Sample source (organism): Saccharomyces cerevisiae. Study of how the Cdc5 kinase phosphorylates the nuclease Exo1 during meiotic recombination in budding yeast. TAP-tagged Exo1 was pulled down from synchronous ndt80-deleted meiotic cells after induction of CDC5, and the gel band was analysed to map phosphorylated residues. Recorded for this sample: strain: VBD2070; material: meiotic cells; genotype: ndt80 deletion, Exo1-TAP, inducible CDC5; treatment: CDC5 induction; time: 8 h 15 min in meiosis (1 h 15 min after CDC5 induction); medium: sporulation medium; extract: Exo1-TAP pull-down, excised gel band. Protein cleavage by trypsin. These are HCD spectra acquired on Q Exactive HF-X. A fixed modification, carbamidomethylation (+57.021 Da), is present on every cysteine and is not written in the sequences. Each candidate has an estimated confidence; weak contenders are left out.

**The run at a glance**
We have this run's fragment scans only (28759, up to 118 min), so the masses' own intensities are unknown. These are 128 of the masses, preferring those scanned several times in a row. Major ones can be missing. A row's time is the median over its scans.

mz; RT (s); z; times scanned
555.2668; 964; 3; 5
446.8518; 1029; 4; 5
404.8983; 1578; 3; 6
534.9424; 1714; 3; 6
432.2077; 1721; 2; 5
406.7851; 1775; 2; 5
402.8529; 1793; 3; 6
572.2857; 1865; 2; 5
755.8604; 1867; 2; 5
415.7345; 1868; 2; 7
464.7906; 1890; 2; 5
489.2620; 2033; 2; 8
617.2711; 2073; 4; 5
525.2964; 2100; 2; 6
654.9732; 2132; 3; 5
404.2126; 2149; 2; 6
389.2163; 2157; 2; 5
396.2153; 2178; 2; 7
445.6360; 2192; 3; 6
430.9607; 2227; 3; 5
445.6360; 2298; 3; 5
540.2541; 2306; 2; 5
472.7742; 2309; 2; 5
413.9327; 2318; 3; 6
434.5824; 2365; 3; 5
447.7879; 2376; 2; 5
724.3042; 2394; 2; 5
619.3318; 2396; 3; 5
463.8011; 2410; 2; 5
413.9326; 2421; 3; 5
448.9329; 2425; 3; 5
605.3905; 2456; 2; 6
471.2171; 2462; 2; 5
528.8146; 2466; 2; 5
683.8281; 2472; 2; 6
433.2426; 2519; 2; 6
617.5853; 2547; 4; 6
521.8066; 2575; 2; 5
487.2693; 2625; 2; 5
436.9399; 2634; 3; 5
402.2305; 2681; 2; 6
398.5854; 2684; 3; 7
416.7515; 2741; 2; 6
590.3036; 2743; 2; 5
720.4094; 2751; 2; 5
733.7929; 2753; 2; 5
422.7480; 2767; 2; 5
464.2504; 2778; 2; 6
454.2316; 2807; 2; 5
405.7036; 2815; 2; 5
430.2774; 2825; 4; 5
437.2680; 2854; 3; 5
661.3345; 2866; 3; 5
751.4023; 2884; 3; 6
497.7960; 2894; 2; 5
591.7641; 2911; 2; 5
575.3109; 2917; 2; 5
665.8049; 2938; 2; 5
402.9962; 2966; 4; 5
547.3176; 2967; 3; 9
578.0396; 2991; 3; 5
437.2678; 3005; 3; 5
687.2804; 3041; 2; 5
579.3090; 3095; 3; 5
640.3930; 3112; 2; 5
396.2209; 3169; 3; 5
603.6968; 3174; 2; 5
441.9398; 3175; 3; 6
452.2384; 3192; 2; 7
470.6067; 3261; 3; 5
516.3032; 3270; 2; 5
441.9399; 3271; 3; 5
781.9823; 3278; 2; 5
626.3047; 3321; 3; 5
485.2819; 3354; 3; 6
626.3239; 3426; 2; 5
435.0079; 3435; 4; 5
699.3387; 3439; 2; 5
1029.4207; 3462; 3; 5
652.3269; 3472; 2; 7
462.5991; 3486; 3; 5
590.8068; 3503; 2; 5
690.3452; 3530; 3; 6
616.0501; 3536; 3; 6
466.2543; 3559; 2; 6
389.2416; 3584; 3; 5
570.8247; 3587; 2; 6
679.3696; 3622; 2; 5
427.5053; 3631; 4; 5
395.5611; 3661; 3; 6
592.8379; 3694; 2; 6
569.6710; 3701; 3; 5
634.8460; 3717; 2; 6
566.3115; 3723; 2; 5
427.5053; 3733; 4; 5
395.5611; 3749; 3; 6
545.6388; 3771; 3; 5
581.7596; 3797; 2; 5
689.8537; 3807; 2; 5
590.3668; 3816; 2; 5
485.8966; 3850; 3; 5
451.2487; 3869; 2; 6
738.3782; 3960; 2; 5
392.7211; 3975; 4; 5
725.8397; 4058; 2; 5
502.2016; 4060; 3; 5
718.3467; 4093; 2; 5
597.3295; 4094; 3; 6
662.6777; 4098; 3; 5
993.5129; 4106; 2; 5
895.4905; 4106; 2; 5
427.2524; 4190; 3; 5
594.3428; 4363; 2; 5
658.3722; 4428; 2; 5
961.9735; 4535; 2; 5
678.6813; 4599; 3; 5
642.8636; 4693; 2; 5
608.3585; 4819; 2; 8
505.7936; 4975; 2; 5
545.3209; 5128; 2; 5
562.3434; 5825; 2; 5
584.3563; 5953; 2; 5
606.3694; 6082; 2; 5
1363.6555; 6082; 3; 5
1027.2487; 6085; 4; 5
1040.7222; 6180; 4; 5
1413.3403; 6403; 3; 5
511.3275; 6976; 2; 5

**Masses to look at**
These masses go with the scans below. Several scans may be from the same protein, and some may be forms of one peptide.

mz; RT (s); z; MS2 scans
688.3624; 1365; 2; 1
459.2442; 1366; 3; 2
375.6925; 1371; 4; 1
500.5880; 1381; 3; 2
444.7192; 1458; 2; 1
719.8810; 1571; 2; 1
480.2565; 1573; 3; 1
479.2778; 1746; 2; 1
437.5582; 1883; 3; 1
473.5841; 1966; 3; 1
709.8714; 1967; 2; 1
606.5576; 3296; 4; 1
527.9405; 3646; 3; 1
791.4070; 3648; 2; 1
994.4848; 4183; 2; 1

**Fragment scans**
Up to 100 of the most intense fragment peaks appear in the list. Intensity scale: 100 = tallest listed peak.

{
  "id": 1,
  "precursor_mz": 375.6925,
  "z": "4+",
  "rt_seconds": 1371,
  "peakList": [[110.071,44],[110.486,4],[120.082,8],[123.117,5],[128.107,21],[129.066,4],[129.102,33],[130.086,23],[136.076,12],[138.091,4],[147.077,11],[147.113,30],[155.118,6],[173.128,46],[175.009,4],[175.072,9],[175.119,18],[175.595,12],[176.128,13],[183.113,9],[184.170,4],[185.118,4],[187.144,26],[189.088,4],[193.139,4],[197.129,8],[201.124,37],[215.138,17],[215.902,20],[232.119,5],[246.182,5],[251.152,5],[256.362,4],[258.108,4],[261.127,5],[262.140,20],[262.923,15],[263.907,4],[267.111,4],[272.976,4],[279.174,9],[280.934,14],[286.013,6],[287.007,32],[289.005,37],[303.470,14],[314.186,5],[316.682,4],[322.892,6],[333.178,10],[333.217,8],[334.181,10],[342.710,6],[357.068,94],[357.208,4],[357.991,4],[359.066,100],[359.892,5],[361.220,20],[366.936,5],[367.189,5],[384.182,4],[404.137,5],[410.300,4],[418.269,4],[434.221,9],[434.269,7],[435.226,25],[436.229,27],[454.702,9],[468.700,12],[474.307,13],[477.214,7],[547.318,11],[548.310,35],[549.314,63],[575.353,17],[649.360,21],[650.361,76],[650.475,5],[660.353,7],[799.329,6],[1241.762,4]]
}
Proposed peptides:
  KEHEYEHLTSVK | strong
Source protein: Acetyl-coenzyme A synthetase 1 (ACS1, Q01574)
Peaks accounted for: 147.113 y1, 246.182 y2, 333.217 y3, 434.269 y4, 342.710 y6++, 477.214 b7++, 129.102 y1-H2O, 130.086 y1-NH3, 799.329 b6-NH3, 468.700 b7-NH3++, 110.071 H immonium, 136.076 Y immonium

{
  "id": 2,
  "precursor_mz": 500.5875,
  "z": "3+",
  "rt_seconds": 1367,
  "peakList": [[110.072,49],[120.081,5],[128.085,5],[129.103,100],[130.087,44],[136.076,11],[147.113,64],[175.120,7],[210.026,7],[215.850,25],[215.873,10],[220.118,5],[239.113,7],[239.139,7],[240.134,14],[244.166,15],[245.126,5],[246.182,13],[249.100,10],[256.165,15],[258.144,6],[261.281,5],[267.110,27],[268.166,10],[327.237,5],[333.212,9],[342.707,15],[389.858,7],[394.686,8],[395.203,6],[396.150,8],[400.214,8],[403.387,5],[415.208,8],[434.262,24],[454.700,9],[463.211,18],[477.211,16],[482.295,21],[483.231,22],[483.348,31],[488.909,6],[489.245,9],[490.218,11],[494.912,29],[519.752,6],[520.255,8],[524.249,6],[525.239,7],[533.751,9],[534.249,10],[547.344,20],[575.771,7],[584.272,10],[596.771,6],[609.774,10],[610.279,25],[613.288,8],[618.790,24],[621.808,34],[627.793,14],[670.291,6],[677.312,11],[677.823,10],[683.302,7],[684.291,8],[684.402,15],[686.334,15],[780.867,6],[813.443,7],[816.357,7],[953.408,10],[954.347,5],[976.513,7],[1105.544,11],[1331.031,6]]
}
Same neutral mass as scan 1, at another charge and at about the same time. The peaks in common include that scan's b7++, y1, y2, y3, y4 and y6++.
Proposed peptides:
  KEHEYEHLTSVK | very strong
Source protein: Acetyl-coenzyme A synthetase 1 (ACS1, Q01574)
Peaks accounted for: 147.113 y1, 246.182 y2, 333.212 y3, 434.262 y4, 547.344 y5, 684.402 y6, 342.707 y6++, 813.443 y7, 976.513 y8, 1105.544 y9, 621.808 y10++, 686.334 y11++, 258.144 b2, 395.203 b3, 524.249 b4, 816.357 b6, 953.408 b7, 477.211 b7++, 533.751 b8++, 584.272 b9++, 627.793 b10++, 677.312 b11++, 129.103 y1-H2O, 130.087 y1-NH3, 613.288 y10-NH3++, 677.823 y11-NH3++, 240.134 b2-H2O, 670.291 b5-NH3, 525.239 b8-NH3++, 575.771 b9-NH3++, 618.790 b10-H2O++, 494.912 prec-NH3+++, 239.113 internal-EH-CO, 249.100 internal-EH-H2O, 267.110 internal-EH, 396.150 internal-EHE, 110.072 H immonium, 136.076 Y immonium, 534.249 b8++ 13C

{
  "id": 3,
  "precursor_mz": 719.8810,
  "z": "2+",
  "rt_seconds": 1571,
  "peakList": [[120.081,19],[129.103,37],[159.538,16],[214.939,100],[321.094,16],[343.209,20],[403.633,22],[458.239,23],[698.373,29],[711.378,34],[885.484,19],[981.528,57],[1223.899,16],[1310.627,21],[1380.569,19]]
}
Proposed peptides:
  KTNNPSVAFHAPR | strong
Source protein: Acetyl-coenzyme A synthetase 1 (ACS1, Q01574)
Peaks accounted for: 343.209 y3, 698.373 y6, 981.528 y9, 458.239 b4, 711.378 prec-NH3++, 120.081 F immonium

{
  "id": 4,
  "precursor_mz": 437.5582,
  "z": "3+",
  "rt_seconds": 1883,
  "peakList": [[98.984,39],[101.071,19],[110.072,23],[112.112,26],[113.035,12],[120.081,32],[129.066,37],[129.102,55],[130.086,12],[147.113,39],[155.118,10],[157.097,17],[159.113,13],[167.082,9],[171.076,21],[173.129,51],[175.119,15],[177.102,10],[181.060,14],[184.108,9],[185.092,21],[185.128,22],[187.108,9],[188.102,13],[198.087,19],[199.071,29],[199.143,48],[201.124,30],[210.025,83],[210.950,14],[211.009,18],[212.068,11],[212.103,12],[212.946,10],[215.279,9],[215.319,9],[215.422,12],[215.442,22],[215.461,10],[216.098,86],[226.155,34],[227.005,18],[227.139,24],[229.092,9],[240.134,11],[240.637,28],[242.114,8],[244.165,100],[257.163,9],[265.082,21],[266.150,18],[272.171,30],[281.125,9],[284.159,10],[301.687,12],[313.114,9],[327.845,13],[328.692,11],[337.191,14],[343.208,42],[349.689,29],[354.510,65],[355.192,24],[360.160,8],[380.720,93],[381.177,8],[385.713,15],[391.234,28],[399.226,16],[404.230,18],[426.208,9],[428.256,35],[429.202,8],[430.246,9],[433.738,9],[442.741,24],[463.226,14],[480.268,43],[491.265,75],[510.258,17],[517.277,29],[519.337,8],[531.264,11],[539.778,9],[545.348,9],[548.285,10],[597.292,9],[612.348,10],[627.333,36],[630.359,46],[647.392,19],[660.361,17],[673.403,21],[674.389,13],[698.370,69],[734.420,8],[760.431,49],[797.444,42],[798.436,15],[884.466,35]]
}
Proposed peptides:
  TNNPSVAFHAPR | very strong
Source protein: Acetyl-coenzyme A synthetase 1 (ACS1, Q01574)
Peaks accounted for: 175.119 y1, 272.171 y2, 343.208 y3, 480.268 y4, 240.637 y4++, 627.333 y5, 698.370 y6, 349.689 y6++, 797.444 y7, 399.226 y7++, 884.466 y8, 442.741 y8++, 491.265 y9++, 327.845 y9+++, 548.285 y10++, 216.098 b2, 433.738 y8-H2O++, 539.778 y10-NH3++, 198.087 b2-H2O, 199.071 b2-NH3, 313.114 b3-NH3, 188.102 a2, 266.150 internal-PSV-H2O, 284.159 internal-PSV, 110.072 H immonium, 120.081 F immonium

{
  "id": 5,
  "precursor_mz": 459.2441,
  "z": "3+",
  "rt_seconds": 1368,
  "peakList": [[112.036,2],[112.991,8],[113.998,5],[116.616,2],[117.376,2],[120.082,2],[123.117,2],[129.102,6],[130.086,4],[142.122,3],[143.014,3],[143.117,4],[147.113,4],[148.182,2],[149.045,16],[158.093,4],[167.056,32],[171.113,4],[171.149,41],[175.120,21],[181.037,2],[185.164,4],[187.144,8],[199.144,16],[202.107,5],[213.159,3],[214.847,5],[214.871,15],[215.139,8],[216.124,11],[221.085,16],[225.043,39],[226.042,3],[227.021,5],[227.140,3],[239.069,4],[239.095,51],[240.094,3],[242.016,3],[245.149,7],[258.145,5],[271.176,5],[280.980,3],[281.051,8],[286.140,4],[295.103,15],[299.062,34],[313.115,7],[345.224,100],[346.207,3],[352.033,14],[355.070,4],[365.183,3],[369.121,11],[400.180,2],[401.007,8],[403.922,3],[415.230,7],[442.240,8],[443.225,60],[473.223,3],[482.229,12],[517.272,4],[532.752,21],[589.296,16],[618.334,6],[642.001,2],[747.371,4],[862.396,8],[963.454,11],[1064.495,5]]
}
Proposed peptides:
  VVITTDESNRGGK | very strong
Source protein: Acetyl-coenzyme A synthetase 1 (ACS1, Q01574)
Peaks accounted for: 147.113 y1, 618.334 y6, 747.371 y7, 862.396 y8, 963.454 y9, 482.229 y9++, 1064.495 y10, 532.752 y10++, 589.296 y11++, 199.144 b2, 129.102 y1-H2O, 130.086 y1-NH3, 365.183 y7-H2O++, 473.223 y9-H2O++, 171.149 a2

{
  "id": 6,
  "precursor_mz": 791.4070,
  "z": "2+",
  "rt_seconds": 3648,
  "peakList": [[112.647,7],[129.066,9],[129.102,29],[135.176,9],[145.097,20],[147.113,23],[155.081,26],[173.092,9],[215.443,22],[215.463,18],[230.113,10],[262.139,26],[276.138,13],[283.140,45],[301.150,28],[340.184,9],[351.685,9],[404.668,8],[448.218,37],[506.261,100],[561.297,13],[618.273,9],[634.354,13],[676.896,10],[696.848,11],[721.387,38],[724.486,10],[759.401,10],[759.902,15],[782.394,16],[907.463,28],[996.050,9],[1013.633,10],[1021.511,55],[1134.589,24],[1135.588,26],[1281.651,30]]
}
Proposed peptides:
  ATQFLNWSKPFDK | very strong
Source protein: Acetyl-coenzyme A synthetase 1 (ACS1, Q01574)
Peaks accounted for: 147.113 y1, 262.139 y2, 506.261 y4, 634.354 y5, 721.387 y6, 907.463 y7, 1021.511 y8, 1134.589 y9, 1281.651 y10, 173.092 b2, 301.150 b3, 448.218 b4, 561.297 b5, 129.102 y1-H2O, 696.848 y11-NH3++, 155.081 b2-H2O, 283.140 b3-H2O, 145.097 a2, 782.394 prec-H2O++, 230.113 internal-TQ, 1135.588 y9 13C

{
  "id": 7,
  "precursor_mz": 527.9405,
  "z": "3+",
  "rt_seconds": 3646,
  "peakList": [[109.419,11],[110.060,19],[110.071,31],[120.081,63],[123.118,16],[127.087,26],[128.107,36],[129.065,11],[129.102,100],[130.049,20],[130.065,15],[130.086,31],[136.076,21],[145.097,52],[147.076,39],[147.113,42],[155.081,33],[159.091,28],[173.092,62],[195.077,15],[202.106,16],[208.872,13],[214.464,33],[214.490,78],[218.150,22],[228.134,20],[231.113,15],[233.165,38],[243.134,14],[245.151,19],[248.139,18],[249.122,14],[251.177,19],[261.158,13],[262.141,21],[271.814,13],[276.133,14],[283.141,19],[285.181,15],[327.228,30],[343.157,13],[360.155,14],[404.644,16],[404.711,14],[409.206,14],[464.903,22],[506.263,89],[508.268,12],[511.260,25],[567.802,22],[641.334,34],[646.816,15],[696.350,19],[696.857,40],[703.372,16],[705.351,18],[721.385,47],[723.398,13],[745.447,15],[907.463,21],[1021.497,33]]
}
Same neutral mass as scan 6, at another charge and at about the same time. Shared peaks include that scan's b2, y1, y2, y4, y6, y7 and y8.
Proposed peptides:
  ATQFLNWSKPFDK | very strong
Source protein: Acetyl-coenzyme A synthetase 1 (ACS1, Q01574)
Peaks accounted for: 147.113 y1, 262.141 y2, 409.206 y3, 506.263 y4, 721.385 y6, 907.463 y7, 1021.497 y8, 511.260 y8++, 567.802 y9++, 641.334 y10++, 705.351 y11++, 173.092 b2, 129.102 y1-H2O, 130.086 y1-NH3, 703.372 y6-H2O, 696.350 y11-H2O++, 696.857 y11-NH3++, 155.081 b2-H2O, 283.141 b3-H2O, 145.097 a2, 228.134 internal-LN, 233.165 internal-FL-CO, 248.139 internal-QF-CO, 261.158 internal-FL, 276.133 internal-QF, 360.155 internal-PFD, 120.081 F immonium, 159.091 W immonium

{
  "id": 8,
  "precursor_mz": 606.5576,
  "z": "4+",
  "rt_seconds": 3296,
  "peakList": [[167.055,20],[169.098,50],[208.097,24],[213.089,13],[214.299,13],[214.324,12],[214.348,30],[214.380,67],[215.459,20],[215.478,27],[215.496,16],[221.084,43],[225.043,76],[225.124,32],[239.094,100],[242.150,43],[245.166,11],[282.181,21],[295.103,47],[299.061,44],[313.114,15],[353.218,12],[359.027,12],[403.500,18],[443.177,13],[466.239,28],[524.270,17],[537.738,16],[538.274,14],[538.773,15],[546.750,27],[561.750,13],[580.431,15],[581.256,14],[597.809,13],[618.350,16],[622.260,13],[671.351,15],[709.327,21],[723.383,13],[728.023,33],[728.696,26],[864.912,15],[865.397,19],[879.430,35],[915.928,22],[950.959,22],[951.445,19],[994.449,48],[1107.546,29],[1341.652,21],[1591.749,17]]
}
Proposed peptides:
  LQPAIATHYSPHLDGLQDYQR | very strong
Source protein: Acetyl-coenzyme A synthetase 1 (ACS1, Q01574)
Peaks accounted for: 466.239 y3, 581.256 y4, 709.327 y5, 879.430 y7, 994.449 y8, 1107.546 y9, 1341.652 y11, 1591.749 y13, 864.912 y14++, 950.959 y16++, 728.023 y19+++, 242.150 b2, 225.124 b2-NH3, 282.181 internal-PAI, 353.218 internal-PAIA

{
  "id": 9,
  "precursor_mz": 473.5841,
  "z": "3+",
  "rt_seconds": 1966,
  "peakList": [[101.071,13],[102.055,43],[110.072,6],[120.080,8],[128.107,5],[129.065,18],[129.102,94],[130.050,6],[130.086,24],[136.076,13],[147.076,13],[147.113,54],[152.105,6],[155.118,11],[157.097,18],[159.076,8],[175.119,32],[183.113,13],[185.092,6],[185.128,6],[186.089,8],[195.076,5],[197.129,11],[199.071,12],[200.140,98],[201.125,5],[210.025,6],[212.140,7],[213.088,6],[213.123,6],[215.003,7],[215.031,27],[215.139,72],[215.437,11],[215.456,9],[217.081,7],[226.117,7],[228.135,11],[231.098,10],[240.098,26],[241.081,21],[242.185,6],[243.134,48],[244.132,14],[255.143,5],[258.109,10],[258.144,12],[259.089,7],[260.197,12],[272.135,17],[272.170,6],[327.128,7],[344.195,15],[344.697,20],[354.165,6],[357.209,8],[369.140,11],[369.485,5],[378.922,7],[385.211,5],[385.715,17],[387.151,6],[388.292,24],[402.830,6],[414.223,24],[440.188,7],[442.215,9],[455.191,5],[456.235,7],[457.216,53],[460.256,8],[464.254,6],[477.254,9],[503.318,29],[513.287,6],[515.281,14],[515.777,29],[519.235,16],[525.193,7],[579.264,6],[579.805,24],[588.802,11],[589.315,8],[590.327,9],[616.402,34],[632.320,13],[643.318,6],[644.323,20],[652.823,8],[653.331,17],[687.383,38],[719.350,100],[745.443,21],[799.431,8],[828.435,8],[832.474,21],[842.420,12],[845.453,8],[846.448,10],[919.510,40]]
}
Proposed peptides:
  LEEQSSEIDKLK | very strong
Source protein: Acetyl-coenzyme A synthetase 1 (ACS1, Q01574)
Peaks accounted for: 147.113 y1, 260.197 y2, 388.292 y3, 503.318 y4, 616.402 y5, 745.443 y6, 832.474 y7, 919.510 y8, 460.256 y8++, 588.802 y10++, 653.331 y11++, 243.134 b2, 129.102 y1-H2O, 130.086 y1-NH3, 242.185 y2-H2O, 515.281 y9-H2O++, 515.777 y9-NH3++, 579.805 y10-H2O++, 644.323 y11-H2O++, 354.165 b3-H2O, 215.139 a2, 369.140 internal-EEQ-H2O, 387.151 internal-EEQ, 101.071 Q immonium, 102.055 E immonium

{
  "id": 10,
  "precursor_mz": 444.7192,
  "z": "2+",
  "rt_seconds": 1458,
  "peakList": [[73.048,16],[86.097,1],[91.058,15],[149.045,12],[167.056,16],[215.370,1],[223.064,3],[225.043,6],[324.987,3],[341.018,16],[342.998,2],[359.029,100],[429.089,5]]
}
Proposed peptides:
  ESIEDPAK | weak
Source protein: Acetyl-coenzyme A synthetase 1 (ACS1, Q01574), if the peptide is right
Peaks accounted for: 86.097 L/I immonium

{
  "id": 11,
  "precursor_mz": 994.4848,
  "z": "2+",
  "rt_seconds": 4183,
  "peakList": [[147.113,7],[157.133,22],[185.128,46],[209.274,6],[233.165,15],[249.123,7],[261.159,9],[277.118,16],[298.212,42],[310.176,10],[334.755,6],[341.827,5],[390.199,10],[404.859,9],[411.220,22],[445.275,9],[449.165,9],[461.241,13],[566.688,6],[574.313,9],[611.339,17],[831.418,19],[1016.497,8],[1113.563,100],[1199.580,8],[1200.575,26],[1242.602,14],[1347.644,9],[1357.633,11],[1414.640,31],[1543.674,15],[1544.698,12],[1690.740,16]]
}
Proposed peptides:
  AIIFEGDEPGQGYSITYK | very strong
Source protein: Acetyl-coenzyme A synthetase 1 (ACS1, Q01574)
Peaks accounted for: 147.113 y1, 310.176 y2, 411.220 y3, 611.339 y5, 831.418 y7, 1016.497 y9, 1113.563 y10, 1242.602 y11, 1357.633 y12, 1414.640 y13, 1543.674 y14, 1690.740 y15, 185.128 b2, 298.212 b3, 445.275 b4, 574.313 b5, 157.133 a2, 233.165 internal-IF-CO, 249.123 internal-FE-CO, 261.159 internal-IF, 277.118 internal-FE, 390.199 internal-IFE, 449.165 internal-FEGD

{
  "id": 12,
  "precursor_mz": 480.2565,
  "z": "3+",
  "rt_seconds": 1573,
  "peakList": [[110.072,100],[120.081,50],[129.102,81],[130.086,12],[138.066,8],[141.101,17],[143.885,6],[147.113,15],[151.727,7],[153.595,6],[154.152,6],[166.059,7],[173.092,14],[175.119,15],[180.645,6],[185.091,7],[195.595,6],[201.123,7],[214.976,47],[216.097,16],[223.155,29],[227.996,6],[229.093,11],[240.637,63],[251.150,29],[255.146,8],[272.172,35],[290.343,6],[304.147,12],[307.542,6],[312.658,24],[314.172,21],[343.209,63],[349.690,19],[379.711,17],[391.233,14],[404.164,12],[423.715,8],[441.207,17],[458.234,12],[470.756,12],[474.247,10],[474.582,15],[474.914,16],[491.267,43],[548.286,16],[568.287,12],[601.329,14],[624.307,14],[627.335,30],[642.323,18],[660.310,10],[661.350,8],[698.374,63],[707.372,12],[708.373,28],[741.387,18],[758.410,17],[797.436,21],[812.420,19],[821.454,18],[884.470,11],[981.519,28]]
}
The same neutral mass as scan 3, at another charge and at about the same time. The peaks in common include scan 3's b4, y3, y6 and y9.
Proposed peptides:
  KTNNPSVAFHAPR | very strong
Source protein: Acetyl-coenzyme A synthetase 1 (ACS1, Q01574)
Peaks accounted for: 175.119 y1, 272.172 y2, 343.209 y3, 240.637 y4++, 627.335 y5, 314.172 y5++, 698.374 y6, 349.690 y6++, 797.436 y7, 884.470 y8, 981.519 y9, 491.267 y9++, 548.286 y10++, 458.234 b4, 642.323 b6, 741.387 b7, 812.420 b8, 255.146 y2-NH3, 441.207 b4-NH3, 624.307 b6-H2O, 312.658 b6-H2O++, 474.247 prec-H2O+++, 474.582 prec-NH3+++, 185.091 internal-PS, 216.097 internal-TN, 229.093 internal-NN, 110.072 H immonium, 120.081 F immonium, 474.914 prec-NH3+++ 13C

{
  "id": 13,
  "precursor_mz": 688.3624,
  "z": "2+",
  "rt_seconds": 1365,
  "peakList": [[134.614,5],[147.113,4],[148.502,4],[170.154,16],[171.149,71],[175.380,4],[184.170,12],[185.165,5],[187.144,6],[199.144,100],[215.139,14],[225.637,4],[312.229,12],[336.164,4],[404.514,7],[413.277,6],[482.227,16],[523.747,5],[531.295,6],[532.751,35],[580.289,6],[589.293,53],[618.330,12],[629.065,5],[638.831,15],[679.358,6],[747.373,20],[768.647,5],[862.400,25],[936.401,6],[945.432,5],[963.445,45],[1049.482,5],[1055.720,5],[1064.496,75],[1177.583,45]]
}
The same neutral mass as scan 5, at another charge and at about the same time. The peaks in common include that scan's y6, y7, y8, y9, y9++, y10, y10++ and y11++.
Proposed peptides:
  VVITTDESNRGGK | very strong
Source protein: Acetyl-coenzyme A synthetase 1 (ACS1, Q01574)
Peaks accounted for: 147.113 y1, 531.295 y5, 618.330 y6, 747.373 y7, 862.400 y8, 963.445 y9, 482.227 y9++, 1064.496 y10, 532.751 y10++, 1177.583 y11, 589.293 y11++, 638.831 y12++, 199.144 b2, 312.229 b3, 413.277 b4, 945.432 y9-H2O, 523.747 y10-H2O++, 580.289 y11-H2O++, 171.149 a2, 679.358 prec-H2O++, 187.144 internal-IT-CO, 215.139 internal-IT

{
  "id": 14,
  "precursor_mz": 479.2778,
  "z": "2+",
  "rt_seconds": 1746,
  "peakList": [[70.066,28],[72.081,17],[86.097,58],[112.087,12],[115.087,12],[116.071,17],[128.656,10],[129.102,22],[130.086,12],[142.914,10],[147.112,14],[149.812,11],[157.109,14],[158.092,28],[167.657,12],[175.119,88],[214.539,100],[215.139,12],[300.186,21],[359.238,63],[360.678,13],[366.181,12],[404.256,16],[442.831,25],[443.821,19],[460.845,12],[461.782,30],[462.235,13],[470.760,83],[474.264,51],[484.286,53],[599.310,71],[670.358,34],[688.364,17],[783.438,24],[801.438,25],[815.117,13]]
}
Proposed peptides:
  RIVDDALR | very strong
Source protein: Acetyl-coenzyme A synthetase 1 (ACS1, Q01574)
Peaks accounted for: 175.119 y1, 359.238 y3, 474.264 y4, 688.364 y6, 801.438 y7, 484.286 b4, 599.310 b5, 670.358 b6, 783.438 b7, 157.109 y1-H2O, 158.092 y1-NH3, 470.760 prec-NH3++, 72.081 V immonium, 86.097 L/I immonium, 112.087 R-NH3 immonium

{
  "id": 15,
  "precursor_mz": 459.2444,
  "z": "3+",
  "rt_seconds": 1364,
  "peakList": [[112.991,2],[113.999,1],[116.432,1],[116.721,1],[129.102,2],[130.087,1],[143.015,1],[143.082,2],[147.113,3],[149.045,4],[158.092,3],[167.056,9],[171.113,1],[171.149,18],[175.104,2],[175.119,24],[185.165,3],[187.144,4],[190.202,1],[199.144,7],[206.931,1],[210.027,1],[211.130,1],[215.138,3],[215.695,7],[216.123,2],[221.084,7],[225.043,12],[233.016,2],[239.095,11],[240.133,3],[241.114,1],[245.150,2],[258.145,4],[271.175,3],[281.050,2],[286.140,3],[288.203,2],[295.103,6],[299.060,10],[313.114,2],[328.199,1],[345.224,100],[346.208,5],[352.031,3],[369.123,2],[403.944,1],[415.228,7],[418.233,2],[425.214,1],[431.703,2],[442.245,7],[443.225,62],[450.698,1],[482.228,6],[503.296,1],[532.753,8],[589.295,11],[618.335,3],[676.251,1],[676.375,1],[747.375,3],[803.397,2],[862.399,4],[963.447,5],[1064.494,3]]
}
The same precursor as scan 5 and at about the same time. Recurring here: scan 5's y6, y7, y8, y9, y9++, y10, y10++ and y11++.
Proposed peptides:
  VVITTDESNRGGK | very strong
Source protein: Acetyl-coenzyme A synthetase 1 (ACS1, Q01574)
Peaks accounted for: 147.113 y1, 618.335 y6, 747.375 y7, 862.399 y8, 431.703 y8++, 963.447 y9, 482.228 y9++, 1064.494 y10, 532.753 y10++, 589.295 y11++, 199.144 b2, 129.102 y1-H2O, 130.087 y1-NH3, 171.149 a2

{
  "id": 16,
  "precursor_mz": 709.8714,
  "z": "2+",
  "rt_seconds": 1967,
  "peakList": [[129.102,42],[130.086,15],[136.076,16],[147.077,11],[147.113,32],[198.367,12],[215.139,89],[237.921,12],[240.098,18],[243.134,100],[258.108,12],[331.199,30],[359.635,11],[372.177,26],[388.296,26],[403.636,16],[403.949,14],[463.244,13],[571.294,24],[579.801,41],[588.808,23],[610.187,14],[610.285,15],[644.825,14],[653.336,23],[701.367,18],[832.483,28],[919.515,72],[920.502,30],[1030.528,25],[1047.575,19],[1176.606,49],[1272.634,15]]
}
The same neutral mass as scan 9, in a different charge state and at about the same time. Shared peaks include scan 9's b2, y1, y3, y7, y8, y10++ and y11++.
Proposed peptides:
  LEEQSSEIDKLK | very strong
Source protein: Acetyl-coenzyme A synthetase 1 (ACS1, Q01574)
Peaks accounted for: 147.113 y1, 388.296 y3, 832.483 y7, 919.515 y8, 1047.575 y9, 1176.606 y10, 588.808 y10++, 653.336 y11++, 243.134 b2, 372.177 b3, 1272.634 b11, 129.102 y1-H2O, 130.086 y1-NH3, 1030.528 y9-NH3, 579.801 y10-H2O++, 644.825 y11-NH3++, 215.139 a2, 701.367 prec-NH3++, 240.098 internal-EQ-H2O, 258.108 internal-EQ

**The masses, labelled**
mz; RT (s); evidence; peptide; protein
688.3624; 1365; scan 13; VVITTDESNRGGK; ACS1
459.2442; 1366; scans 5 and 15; VVITTDESNRGGK; ACS1
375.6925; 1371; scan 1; KEHEYEHLTSVK; ACS1
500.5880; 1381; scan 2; KEHEYEHLTSVK; ACS1
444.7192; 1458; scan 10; ESIEDPAK (uncertain); ACS1, if the peptide is right
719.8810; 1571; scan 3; KTNNPSVAFHAPR; ACS1
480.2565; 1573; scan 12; KTNNPSVAFHAPR; ACS1
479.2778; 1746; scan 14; RIVDDALR; ACS1
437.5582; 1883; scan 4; TNNPSVAFHAPR; ACS1
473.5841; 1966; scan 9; LEEQSSEIDKLK; ACS1
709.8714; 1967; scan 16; LEEQSSEIDKLK; ACS1
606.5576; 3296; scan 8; LQPAIATHYSPHLDGLQDYQR; ACS1
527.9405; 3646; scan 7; ATQFLNWSKPFDK; ACS1
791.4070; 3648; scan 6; ATQFLNWSKPFDK; ACS1
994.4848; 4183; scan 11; AIIFEGDEPGQGYSITYK; ACS1

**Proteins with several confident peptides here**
- Scans 1, 2, 3, 4, 5, 6, 7, 8, 9, 11, 12, 13, 14, 15 and 16: 9 peptides of Acetyl-coenzyme A synthetase 1 (ACS1, Q01574). These scans cover residues 11-22, 36-47, 58-78, 95-107, 150-167, 239-251, 257-264 and 277-289 of its 713 residues. Scan 10 may belong here too.